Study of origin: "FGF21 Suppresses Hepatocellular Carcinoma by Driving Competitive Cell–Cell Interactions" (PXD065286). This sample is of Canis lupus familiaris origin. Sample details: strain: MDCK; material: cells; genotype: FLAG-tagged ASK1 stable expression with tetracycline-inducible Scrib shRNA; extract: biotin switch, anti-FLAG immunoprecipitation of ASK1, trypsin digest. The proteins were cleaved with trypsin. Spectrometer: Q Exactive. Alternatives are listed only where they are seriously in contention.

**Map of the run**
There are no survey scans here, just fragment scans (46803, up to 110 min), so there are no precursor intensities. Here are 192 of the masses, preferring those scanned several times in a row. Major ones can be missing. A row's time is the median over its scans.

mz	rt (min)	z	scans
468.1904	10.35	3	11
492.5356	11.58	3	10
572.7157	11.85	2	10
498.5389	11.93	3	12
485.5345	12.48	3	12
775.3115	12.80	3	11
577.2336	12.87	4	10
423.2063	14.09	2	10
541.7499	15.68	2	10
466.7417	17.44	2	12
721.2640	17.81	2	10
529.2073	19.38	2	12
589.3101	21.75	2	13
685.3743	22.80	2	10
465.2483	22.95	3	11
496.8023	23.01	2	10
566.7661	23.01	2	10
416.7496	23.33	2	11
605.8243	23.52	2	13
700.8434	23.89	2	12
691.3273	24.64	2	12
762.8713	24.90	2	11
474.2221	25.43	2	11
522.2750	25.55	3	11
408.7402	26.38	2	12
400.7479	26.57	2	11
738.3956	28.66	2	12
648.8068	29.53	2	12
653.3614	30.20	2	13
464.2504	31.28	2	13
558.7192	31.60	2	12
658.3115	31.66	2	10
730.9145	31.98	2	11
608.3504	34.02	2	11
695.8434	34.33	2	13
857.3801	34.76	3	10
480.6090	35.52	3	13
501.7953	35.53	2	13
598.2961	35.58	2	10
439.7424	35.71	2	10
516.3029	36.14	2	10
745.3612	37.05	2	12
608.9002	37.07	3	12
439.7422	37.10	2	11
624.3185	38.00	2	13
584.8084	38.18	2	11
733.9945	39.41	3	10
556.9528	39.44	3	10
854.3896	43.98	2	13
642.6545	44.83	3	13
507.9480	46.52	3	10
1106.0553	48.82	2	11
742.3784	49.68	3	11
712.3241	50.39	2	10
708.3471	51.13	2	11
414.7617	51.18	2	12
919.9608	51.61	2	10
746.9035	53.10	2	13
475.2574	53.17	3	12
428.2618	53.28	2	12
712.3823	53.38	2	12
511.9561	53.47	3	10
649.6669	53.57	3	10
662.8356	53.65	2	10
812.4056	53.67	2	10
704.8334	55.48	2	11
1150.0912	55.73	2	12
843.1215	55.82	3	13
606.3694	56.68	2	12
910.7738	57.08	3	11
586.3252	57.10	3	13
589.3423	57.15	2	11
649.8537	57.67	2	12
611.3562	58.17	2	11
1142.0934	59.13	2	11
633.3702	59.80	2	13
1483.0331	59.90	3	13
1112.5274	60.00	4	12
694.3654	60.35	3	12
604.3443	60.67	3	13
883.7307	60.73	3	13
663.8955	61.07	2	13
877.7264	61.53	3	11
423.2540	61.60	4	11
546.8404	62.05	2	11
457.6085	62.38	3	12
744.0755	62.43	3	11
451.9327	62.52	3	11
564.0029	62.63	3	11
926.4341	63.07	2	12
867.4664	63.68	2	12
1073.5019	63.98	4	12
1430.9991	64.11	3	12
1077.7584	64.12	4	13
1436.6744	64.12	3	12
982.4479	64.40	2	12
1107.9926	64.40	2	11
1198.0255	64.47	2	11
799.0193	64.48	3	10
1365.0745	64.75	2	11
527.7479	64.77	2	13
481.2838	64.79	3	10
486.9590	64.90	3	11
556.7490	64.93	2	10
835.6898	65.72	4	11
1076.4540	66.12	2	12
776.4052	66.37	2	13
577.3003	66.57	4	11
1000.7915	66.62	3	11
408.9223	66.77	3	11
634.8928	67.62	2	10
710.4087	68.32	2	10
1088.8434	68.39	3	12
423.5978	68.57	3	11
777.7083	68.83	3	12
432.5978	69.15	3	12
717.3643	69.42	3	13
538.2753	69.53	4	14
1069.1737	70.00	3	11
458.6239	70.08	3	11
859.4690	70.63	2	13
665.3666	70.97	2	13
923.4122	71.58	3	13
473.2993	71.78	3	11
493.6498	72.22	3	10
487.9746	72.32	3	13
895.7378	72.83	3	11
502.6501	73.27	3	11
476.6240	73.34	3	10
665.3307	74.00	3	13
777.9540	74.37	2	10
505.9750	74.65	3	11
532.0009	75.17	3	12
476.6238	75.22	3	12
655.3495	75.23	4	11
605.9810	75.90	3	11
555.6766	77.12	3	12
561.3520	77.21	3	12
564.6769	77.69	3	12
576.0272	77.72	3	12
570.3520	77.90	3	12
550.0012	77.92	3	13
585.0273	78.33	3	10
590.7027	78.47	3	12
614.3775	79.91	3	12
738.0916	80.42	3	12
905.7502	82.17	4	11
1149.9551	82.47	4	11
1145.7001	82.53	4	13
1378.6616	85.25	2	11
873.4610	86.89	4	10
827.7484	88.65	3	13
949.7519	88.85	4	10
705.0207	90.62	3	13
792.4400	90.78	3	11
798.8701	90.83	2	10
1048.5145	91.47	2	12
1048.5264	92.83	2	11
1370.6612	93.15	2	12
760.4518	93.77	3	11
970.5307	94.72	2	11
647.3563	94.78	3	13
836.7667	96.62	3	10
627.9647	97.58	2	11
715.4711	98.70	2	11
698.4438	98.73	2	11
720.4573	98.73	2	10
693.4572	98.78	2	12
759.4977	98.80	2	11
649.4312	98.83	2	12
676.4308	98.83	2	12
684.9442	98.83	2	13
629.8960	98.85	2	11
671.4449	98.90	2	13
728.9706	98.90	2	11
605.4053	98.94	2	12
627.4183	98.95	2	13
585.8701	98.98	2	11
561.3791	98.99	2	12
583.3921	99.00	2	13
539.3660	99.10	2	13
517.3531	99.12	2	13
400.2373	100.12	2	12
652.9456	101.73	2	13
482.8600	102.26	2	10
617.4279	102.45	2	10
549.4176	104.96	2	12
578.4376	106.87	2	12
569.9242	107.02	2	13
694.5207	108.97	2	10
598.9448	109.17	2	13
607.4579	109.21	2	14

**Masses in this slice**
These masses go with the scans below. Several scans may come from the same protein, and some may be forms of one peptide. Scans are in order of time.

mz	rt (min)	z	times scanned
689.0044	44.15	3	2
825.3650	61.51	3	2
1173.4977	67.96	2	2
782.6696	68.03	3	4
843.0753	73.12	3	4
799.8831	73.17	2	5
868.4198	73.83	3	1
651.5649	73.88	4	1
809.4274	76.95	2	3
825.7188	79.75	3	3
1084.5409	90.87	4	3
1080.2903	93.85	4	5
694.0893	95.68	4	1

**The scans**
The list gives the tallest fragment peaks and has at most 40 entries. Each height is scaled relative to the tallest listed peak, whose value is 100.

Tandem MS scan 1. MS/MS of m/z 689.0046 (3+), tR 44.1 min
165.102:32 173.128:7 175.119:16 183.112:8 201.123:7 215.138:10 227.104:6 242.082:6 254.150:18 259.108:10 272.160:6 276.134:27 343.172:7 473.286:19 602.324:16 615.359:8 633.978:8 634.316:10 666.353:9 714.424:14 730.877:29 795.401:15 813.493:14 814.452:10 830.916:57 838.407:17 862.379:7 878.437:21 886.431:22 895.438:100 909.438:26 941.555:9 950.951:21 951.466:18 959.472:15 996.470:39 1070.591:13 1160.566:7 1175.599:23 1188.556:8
Fragment ions: y1 +R = 175.119 | y4 +LGQ = 473.286 | y5 +E = 602.324 | y7 +FE = 878.437 | y10 +PTV = 1175.599 | y11^2+ +R = 666.353 | y12^2+ +E = 730.877 | y13^2+ +E = 795.401 | y14^2+ +A = 830.916 | y15^2+ +E = 895.438 | y16^2+ +Q = 959.472 | b2 +FQ = 276.134 | y3-NH3 = 343.172 | y15-H2O^2+ = 886.431 | y16-NH3^2+ = 950.951 | b2-NH3 = 259.108 | int TV-CO = 173.128 | int TV-H2O = 183.112 | int TV = 201.123
Match: FQEAEERPTVFEELGQR, probability 0.99
Source protein: Heat shock protein 105 kDa (HSPH1, A0A8C0PBA6)

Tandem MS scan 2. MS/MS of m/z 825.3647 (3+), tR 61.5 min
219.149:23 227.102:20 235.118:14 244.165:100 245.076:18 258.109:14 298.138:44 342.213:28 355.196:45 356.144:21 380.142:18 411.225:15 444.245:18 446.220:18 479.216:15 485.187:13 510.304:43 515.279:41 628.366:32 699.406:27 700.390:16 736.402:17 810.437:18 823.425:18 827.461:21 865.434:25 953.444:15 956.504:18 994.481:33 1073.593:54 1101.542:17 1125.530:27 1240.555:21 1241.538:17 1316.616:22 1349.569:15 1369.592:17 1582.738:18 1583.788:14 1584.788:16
Fragment ions: y2 +PK = 244.165 | y4 +AE = 444.245 | y5 +A = 515.279 | y6 +L = 628.366 | y7 +A = 699.406 | y8 +Q = 827.461 | y9 +E = 956.504 | y12 +DEC[+45.9877] = 1349.569 | b4 = 342.213 | b6 +PA = 510.304 | b8 +PE = 736.402 | b9 +E = 865.434 | b10 +E = 994.481 | b11 +M = 1125.530 | b12 +D = 1240.555 | b13 +E = 1369.592 | y3-H2O = 355.196 | y8-NH3 = 810.437 | int PE = 227.102 | int DE = 245.076 | int EQ = 258.109 | int APE = 298.138 | int PEE = 356.144 | int PEEE = 485.187
Match: KAAAPAPEEEMDEC[+45.9877]EQALAAEPK, probability 0.90
Source protein: Elongation factor 1-gamma (EEF1G, A0A8C0TD64)

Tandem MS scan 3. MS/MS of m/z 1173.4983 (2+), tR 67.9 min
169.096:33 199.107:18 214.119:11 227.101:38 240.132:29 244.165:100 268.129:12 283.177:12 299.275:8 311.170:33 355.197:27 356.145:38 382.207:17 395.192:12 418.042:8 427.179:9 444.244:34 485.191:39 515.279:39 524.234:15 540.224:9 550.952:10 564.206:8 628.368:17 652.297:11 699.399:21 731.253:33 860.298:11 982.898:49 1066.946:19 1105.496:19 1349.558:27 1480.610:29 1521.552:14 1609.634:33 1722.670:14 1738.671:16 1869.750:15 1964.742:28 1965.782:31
Compared with scan 2, this peptide measures about 128.09 Da lighter. Shared peaks include scan 2's y2, y4, y5, y6, y7 and y12. Shifted by that mass: scan 2's b4 to 214.119 (b3 here), b6 to 382.207 (b5 here).
Fragment ions: y2 +PK = 244.165 | y4 +AE = 444.244 | y5 +A = 515.279 | y6 +L = 628.368 | y7 +A = 699.399 | y10 +C[+45.9877]EQ = 1105.496 | y12 +DE = 1349.558 | y13 +M = 1480.610 | y14 +E = 1609.634 | y15 +E = 1738.671 | y17^2+ +PE = 982.898 | y19^2+ +PA = 1066.946 | b3 +AAA = 214.119 | b4 +P = 311.170 | b5 +A = 382.207 | y3-H2O = 355.197 | a4 = 283.177 | int AP = 169.096 | int PE-CO = 199.107 | int PE = 227.101 | int AAP = 240.132 | int PEE = 356.145 | int PAPE = 395.192 | int APEE = 427.179 | int PAPEE = 524.234 | int PEEEMD = 731.253
Match: AAAPAPEEEMDEC[+45.9877]EQALAAEPK, probability 0.90
Source protein: Elongation factor 1-gamma (EEF1G, A0A8C0TD64)

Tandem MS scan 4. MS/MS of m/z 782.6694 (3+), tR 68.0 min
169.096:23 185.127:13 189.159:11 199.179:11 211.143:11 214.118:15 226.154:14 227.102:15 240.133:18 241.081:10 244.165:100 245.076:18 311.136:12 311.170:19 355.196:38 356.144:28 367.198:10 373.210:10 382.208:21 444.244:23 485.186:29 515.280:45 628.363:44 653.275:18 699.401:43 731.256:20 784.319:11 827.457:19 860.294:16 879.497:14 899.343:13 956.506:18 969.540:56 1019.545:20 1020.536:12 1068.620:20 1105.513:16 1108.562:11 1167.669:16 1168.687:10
Same neutral mass as scan 3, in a different charge state and at about the same time. Recurring here: scan 3's b3, b4, b5, y2, y4, y5, y6 and y7.
Fragment ions: y2 +PK = 244.165 | y3 +E = 373.210 | y4 +A = 444.244 | y5 +A = 515.280 | y6 +L = 628.363 | y7 +A = 699.401 | y8 +Q = 827.457 | y9 +E = 956.506 | b3 +AAA = 214.118 | b4 +P = 311.170 | b5 +A = 382.208 | y2-H2O = 226.154 | y3-H2O = 355.196 | int AP = 169.096 | int AL = 185.127 | int PE = 227.102 | int AAP = 240.133 | int DE = 245.076 | int PEE = 356.144 | int PEEE = 485.186 | int PAPEEE = 653.275 | int PEEEMD = 731.256
Match: AAAPAPEEEMDEC[+45.9877]EQALAAEPK, probability 0.90
Source protein: Elongation factor 1-gamma (EEF1G, A0A8C0TD64)

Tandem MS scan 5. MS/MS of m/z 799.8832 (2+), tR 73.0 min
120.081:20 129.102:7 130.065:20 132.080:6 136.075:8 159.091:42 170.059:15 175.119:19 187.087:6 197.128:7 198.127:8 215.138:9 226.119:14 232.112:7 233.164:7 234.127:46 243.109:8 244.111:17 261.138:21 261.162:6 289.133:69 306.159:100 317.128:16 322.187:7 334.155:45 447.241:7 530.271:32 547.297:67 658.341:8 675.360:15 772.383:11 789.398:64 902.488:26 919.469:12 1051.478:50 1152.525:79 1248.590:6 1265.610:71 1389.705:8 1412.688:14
Fragment ions: y1 +R = 175.119 | y2 +F = 322.187 | y4 +PQ = 547.297 | y5 +Q = 675.360 | y6 +N = 789.398 | y7 +I = 902.488 | y8 +C[+45.9877] = 1051.478 | y9 +T = 1152.525 | y10 +L = 1265.610 | y11 +F = 1412.688 | b2 +WF = 334.155 | b3 +L = 447.241 | y10-NH3 = 1248.590 | b4-H2O = 530.271 | a2 = 306.159 | int LT-H2O = 197.128 | int LT = 215.138 | int QP = 226.119 | int NQ = 243.109 | immonium F = 120.081 | immonium W = 159.091
Match: WFLTC[+45.9877]INQPQFR, probability 0.90
Source protein: Elongation factor 1-gamma (EEF1G, A0A8C0TD64)

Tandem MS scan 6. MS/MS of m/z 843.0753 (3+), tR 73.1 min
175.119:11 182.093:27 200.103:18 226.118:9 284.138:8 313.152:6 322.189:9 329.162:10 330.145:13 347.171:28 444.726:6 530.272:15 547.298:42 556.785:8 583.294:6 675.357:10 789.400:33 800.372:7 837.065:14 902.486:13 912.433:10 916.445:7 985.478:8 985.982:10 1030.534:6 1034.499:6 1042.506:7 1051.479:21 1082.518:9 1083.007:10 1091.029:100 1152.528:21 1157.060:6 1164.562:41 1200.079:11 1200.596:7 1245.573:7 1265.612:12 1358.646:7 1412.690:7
Relative to scan 5, this peptide measures about 928.45 Da heavier. Shared peaks include scan 5's y4, y5, y6, y7, y8, y9, y10 and y11.
Fragment ions: y1 +R = 175.119 | y2 +F = 322.189 | y4 +PQ = 547.298 | y5 +Q = 675.357 | y6 +N = 789.400 | y7 +I = 902.486 | y8 +C[+45.9877] = 1051.479 | y9 +T = 1152.528 | y10 +L = 1265.612 | y11 +F = 1412.690 | y15^2+ = 985.478 | y16^2+ +N = 1042.506 | y17^2+ +P = 1091.029 | y18^2+ +F = 1164.562 | y19^2+ +A = 1200.079 | b2 +QA = 200.103 | b3 +F = 347.171 | y4-NH3 = 530.272 | y17-NH3^2+ = 1082.518 | b2-H2O = 182.093 | b3-H2O = 329.162 | b3-NH3 = 330.145 | b8-NH3 = 912.433 | b10-NH3 = 1245.573 | precursor-H2O^3+ = 837.065 | int QP = 226.118 | int PNT = 313.152 | int PNTNR = 583.294 | y15^2+ M+1 = 985.982
Match: QAFPNTNRWFLTC[+45.9877]INQPQFR, probability 0.90
Source protein: Elongation factor 1-gamma (EEF1G, A0A8C0TD64)

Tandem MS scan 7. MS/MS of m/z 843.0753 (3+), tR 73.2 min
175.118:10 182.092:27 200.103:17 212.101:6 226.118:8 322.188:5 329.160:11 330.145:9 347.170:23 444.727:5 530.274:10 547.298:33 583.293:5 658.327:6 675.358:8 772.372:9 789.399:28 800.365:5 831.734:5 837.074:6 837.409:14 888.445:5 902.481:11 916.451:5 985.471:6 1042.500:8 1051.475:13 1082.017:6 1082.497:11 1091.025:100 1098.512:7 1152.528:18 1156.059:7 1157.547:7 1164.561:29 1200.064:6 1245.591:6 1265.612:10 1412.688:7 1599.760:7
The same precursor as scan 6 and at about the same time. Recurring here: scan 6's y8, y9, y10, y11, y15^2+, y16^2+, y17^2+ and y18^2+.
Fragment ions: y1 +R = 175.118 | y2 +F = 322.188 | y4 +PQ = 547.298 | y5 +Q = 675.358 | y6 +N = 789.399 | y7 +I = 902.481 | y8 +C[+45.9877] = 1051.475 | y9 +T = 1152.528 | y10 +L = 1265.612 | y11 +F = 1412.688 | y15^2+ = 985.471 | y16^2+ +N = 1042.500 | y17^2+ +P = 1091.025 | y18^2+ +F = 1164.561 | b2 +QA = 200.103 | b3 +F = 347.170 | y4-NH3 = 530.274 | y5-NH3 = 658.327 | y6-NH3 = 772.372 | y17-H2O^2+ = 1082.017 | b2-H2O = 182.092 | b3-H2O = 329.160 | b3-NH3 = 330.145 | b9-NH3 = 1098.512 | precursor-H2O^3+ = 837.074 | int PN = 212.101 | int QP = 226.118 | int PNTNR = 583.293 | precursor-H2O^3+ M+1 = 837.409
Match: QAFPNTNRWFLTC[+45.9877]INQPQFR, probability 0.90
Source protein: Elongation factor 1-gamma (EEF1G, A0A8C0TD64)

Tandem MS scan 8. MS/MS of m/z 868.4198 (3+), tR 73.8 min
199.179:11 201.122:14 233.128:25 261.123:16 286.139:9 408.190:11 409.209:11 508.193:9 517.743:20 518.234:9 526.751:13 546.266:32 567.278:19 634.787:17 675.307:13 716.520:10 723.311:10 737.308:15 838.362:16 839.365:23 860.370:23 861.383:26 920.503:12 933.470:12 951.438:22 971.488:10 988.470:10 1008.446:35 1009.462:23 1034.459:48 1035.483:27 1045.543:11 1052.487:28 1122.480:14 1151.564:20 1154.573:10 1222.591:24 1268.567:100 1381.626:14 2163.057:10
Fragment ions: y3 +FDK = 409.209 | y4 +H = 546.266 | y5 +E = 675.307 | y6 +W = 861.383 | y7 +F = 1008.446 | y9 +PY = 1268.567 | y9^2+ = 634.787 | b6 = 737.308 | b7 +T = 838.362 | b8 +L = 951.438 | b9 +T = 1052.487 | b9^2+ = 526.751 | b10 +V = 1151.564 | b11 +A = 1222.591 | b9-H2O^2+ = 517.743 | b9-NH3^2+ = 518.234 | b10-H2O^2+ = 567.278 | int TV = 201.122 | int PY-CO = 233.128 | int PY = 261.123 | int PYF = 408.190 | int PYFWE = 723.311 | int PYFWEH = 860.370
Match: KYSNEDTLTVALPYFWEHFDK, probability 0.99
Source protein: Elongation factor 1-gamma (EEF1G, A0A8C0TD64)

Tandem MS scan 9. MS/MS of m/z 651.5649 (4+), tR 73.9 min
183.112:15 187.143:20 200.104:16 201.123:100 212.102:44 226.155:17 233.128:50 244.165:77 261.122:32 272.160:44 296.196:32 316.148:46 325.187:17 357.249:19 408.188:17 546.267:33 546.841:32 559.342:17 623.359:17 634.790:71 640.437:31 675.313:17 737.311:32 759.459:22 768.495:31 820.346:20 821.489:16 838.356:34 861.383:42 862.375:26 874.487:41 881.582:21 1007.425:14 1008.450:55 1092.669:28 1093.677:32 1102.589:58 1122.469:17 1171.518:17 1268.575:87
Same neutral mass as scan 8, in a different charge state and at about the same time. Recurring here: that scan's b6, b7, y4, y5, y6, y7, y9 and y9^2+.
Fragment ions: y4 = 546.267 | y5 +E = 675.313 | y6 +W = 861.383 | y7 +F = 1008.450 | y8 +Y = 1171.518 | y9 +P = 1268.575 | y9^2+ = 634.790 | b6 = 737.311 | b7 +T = 838.356 | b7-H2O = 820.346 | int TVA = 272.160
Match: KYSNEDTLTVALPYFWEHFDK, probability 0.90
Source protein: Elongation factor 1-gamma (EEF1G, A0A8C0TD64)
Probable second peptide in the scan: SLDLDSIIAEVK (2+), giving b2 = 201.123 | b3 = 316.148 | y5 = 559.342 | y7 = 759.459 | y8 = 874.487

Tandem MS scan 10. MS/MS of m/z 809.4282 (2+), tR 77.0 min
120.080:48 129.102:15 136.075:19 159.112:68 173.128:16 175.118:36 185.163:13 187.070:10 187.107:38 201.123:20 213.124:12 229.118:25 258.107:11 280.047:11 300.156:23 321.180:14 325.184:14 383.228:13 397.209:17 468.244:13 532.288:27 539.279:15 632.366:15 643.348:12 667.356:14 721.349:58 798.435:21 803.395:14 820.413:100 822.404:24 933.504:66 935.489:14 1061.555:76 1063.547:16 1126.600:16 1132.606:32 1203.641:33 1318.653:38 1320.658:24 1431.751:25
Fragment ions: y1 +R = 175.118 | y6 = 721.349 | y7 +V = 820.413 | y8 +I = 933.504 | y9 +Q = 1061.555 | y10 +A = 1132.606 | y11 +A = 1203.641 | y12 +D = 1318.653 | y13 +L = 1431.751 | b2 +SV = 187.107 | b8 = 798.435 | y7-NH3 = 803.395 | b4-H2O = 397.209 | b5-H2O = 468.244 | b6-H2O = 539.279 | a2 = 159.112 | int DA = 187.070 | int LD-CO = 201.123 | int LD = 229.118 | int DAA = 258.107 | int LDA = 300.156
Match: SVLDAAQIVGLNC[+45.9877]LR, probability 0.90
Source protein: Heat shock protein 105 kDa (HSPH1, A0A8C0PBA6)

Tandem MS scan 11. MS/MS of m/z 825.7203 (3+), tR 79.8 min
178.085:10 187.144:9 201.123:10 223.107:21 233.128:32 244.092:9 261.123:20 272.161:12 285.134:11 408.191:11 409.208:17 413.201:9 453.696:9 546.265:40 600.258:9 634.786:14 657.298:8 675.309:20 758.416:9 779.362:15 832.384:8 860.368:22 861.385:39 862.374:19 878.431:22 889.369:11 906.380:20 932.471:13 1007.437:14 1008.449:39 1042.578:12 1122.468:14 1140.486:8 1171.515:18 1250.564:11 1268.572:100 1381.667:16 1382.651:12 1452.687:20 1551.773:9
Against scan 9, this peptide measures about 128.09 Da lighter. Shared peaks include scan 9's y4, y5, y6, y7, y8, y9 and y9^2+.
Fragment ions: y3 +FDK = 409.208 | y4 +H = 546.265 | y5 +E = 675.309 | y6 +W = 861.385 | y7 +F = 1008.449 | y8 +Y = 1171.515 | y9 +P = 1268.572 | y9^2+ = 634.786 | y10 +L = 1381.667 | y11 +A = 1452.687 | y12 +V = 1551.773 | y5-H2O = 657.298 | y9-H2O = 1250.564 | b8-H2O = 906.380 | a2 = 223.107 | int TV = 201.123 | int PY-CO = 233.128 | int NE = 244.092 | int PY = 261.123 | int TVA = 272.161 | int HF = 285.134 | int PYF = 408.191 | int FWEH = 600.258 | int PYFWEH = 860.368
Match: YSNEDTLTVALPYFWEHFDK, probability 0.99
Source protein: Elongation factor 1-gamma (EEF1G, A0A8C0TD64)

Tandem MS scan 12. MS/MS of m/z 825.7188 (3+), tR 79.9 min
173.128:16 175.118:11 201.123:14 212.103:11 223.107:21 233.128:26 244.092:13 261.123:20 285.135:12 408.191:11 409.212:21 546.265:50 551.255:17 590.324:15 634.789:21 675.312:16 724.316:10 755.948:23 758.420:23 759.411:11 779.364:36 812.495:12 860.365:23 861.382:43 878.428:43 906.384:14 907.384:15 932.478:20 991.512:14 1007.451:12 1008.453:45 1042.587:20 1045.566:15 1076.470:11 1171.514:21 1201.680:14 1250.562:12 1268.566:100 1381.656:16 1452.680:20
The same precursor as scan 11 and at about the same time. Recurring here: scan 11's y5, y6, y7, y8, y9, y9^2+, y10 and y11.
Fragment ions: y3 +FDK = 409.212 | y4 +H = 546.265 | y5 +E = 675.312 | y6 +W = 861.382 | y7 +F = 1008.453 | y8 +Y = 1171.514 | y9 +P = 1268.566 | y9^2+ = 634.789 | y10 +L = 1381.656 | y11 +A = 1452.680 | y9-H2O = 1250.562 | b8-H2O = 906.384 | b10-H2O = 1076.470 | a2 = 223.107 | int TV-CO = 173.128 | int TV = 201.123 | int PY-CO = 233.128 | int NE = 244.092 | int PY = 261.123 | int HF = 285.135 | int PYF = 408.191 | int PYFWEH = 860.365 | b8-H2O M+1 = 907.384
Match: YSNEDTLTVALPYFWEHFDK, probability 0.90
Source protein: Elongation factor 1-gamma (EEF1G, A0A8C0TD64)

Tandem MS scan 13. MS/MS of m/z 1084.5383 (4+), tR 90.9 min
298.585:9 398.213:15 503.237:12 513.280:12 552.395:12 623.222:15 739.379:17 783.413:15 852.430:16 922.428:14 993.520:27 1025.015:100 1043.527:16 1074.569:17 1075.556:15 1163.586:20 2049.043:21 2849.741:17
Fragment ions: y3 +HNK = 398.213 | y7 = 852.430 | y10 +PTL = 1163.586 | y18 = 2049.043 | y18^2+ = 1025.015 | y19^2+ +V = 1074.569 | b10-NH3 = 922.428 | int VVQW = 513.280
Match: GNTPEAAAQVVQWVSFADSDIVPPASTWVFPTLGIM(ox)HHNK with an M+1 precursor, probability 0.55
Source protein: Elongation factor 1-gamma (EEF1G, A0A8C0TD64), if the peptide is right

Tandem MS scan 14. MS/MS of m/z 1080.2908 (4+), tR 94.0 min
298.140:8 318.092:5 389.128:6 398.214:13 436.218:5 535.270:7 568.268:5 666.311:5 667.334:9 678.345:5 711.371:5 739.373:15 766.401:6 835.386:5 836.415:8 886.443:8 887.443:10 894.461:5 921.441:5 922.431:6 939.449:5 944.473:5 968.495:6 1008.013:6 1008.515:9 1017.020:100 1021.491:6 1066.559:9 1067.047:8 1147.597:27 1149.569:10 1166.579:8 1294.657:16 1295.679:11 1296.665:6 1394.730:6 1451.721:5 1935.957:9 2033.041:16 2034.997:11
Fragment ions: y3 +HNK = 398.214 | y4 +H = 535.270 | y5 +M = 666.311 | y7 +GI = 836.415 | y10 +PTL = 1147.597 | y11 +F = 1294.657 | y17^2+ = 968.495 | y18 +P = 2033.041 | y18^2+ = 1017.020 | y18^3+ = 678.345 | y19^2+ +V = 1066.559 | y19^3+ = 711.371 | b10 = 939.449 | b12 +VQ = 1166.579 | b14 +WV = 1451.721 | y18-H2O^2+ = 1008.013 | y18-NH3^2+ = 1008.515 | b10-H2O = 921.441 | b10-NH3 = 922.431 | b11-NH3 = 1021.491 | int PEA = 298.140 | int DSD = 318.092 | int ADSD = 389.128 | int PEAAAQ = 568.268
Match: GNTPEAAAQVVQWVSFADSDIVPPASTWVFPTLGIMHHNK, probability 0.90
Source protein: Elongation factor 1-gamma (EEF1G, A0A8C0TD64)

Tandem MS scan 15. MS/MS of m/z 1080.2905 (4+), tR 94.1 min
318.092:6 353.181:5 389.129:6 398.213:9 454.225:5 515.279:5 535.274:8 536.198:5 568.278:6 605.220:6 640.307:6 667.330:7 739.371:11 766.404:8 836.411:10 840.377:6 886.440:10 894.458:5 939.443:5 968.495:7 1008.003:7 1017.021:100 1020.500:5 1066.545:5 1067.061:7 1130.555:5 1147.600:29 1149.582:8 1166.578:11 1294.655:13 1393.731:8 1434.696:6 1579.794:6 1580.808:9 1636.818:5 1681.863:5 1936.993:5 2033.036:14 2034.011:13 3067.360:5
Same precursor as scan 14 and at about the same time. The peaks in common include that scan's y4, y7, y10, y11, y17^2+, y18, y18^2+ and y19^2+.
Fragment ions: y3 +HNK = 398.213 | y4 +H = 535.274 | y7 +GIM = 836.411 | y10 +PTL = 1147.600 | y11 +F = 1294.655 | y12 +V = 1393.731 | y13 +W = 1579.794 | y17^2+ = 968.495 | y18 +P = 2033.036 | y18^2+ = 1017.021 | y19^2+ +V = 1066.545 | b9 = 840.377 | b10 +V = 939.443 | b12 +VQ = 1166.578 | y10-NH3 = 1130.555 | y18-H2O^2+ = 1008.003 | y30-NH3^2+ = 1681.863 | b11-H2O = 1020.500 | b14-NH3 = 1434.696 | int DSD = 318.092 | int PPAS = 353.181 | int ADSD = 389.129 | int PPAST = 454.225 | int PPASTW = 640.307 | y13 M+1 = 1580.808
Match: GNTPEAAAQVVQWVSFADSDIVPPASTWVFPTLGIMHHNK, probability 0.90
Source protein: Elongation factor 1-gamma (EEF1G, A0A8C0TD64)

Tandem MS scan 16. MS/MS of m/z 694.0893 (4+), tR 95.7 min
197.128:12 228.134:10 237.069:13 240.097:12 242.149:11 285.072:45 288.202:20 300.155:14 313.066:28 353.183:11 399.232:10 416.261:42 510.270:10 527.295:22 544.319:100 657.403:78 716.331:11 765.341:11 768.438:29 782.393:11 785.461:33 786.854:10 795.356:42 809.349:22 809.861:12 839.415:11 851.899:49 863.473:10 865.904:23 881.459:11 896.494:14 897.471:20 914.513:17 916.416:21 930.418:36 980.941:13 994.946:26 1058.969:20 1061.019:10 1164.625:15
Fragment ions: none
Match: no peptide assigned

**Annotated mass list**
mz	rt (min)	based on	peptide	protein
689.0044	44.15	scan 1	FQEAEERPTVFEELGQR	HSPH1
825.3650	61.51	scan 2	KAAAPAPEEEMDEC[+45.9877]EQALAAEPK	EEF1G
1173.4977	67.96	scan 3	AAAPAPEEEMDEC[+45.9877]EQALAAEPK	EEF1G
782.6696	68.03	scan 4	AAAPAPEEEMDEC[+45.9877]EQALAAEPK	EEF1G
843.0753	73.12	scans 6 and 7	QAFPNTNRWFLTC[+45.9877]INQPQFR	EEF1G
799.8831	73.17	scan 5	WFLTC[+45.9877]INQPQFR	EEF1G
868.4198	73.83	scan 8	KYSNEDTLTVALPYFWEHFDK	EEF1G
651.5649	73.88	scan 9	KYSNEDTLTVALPYFWEHFDK	EEF1G
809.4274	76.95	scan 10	SVLDAAQIVGLNC[+45.9877]LR	HSPH1
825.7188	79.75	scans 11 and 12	YSNEDTLTVALPYFWEHFDK	EEF1G
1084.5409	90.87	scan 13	GNTPEAAAQVVQWVSFADSDIVPPASTWVFPTLGIM(ox)HHNK with an M+1 precursor (uncertain)	EEF1G, if the peptide is right
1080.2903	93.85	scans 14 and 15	GNTPEAAAQVVQWVSFADSDIVPPASTWVFPTLGIMHHNK	EEF1G
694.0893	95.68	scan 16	not assigned	-

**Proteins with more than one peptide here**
- Scans 1 and 10: 2 peptides of Heat shock protein 105 kDa (HSPH1, A0A8C0PBA6). These scans cover residues 155-169 and 707-723 of its 859 residues.
- Scans 2, 3, 4, 5, 6, 7, 8, 9, 11, 12, 14 and 15: 7 peptides of Elongation factor 1-gamma (EEF1G, A0A8C0TD64). These scans cover residues 86-125, 182-201, 253-275 and 296-316 of its 437 residues. Scan 13 may belong here too.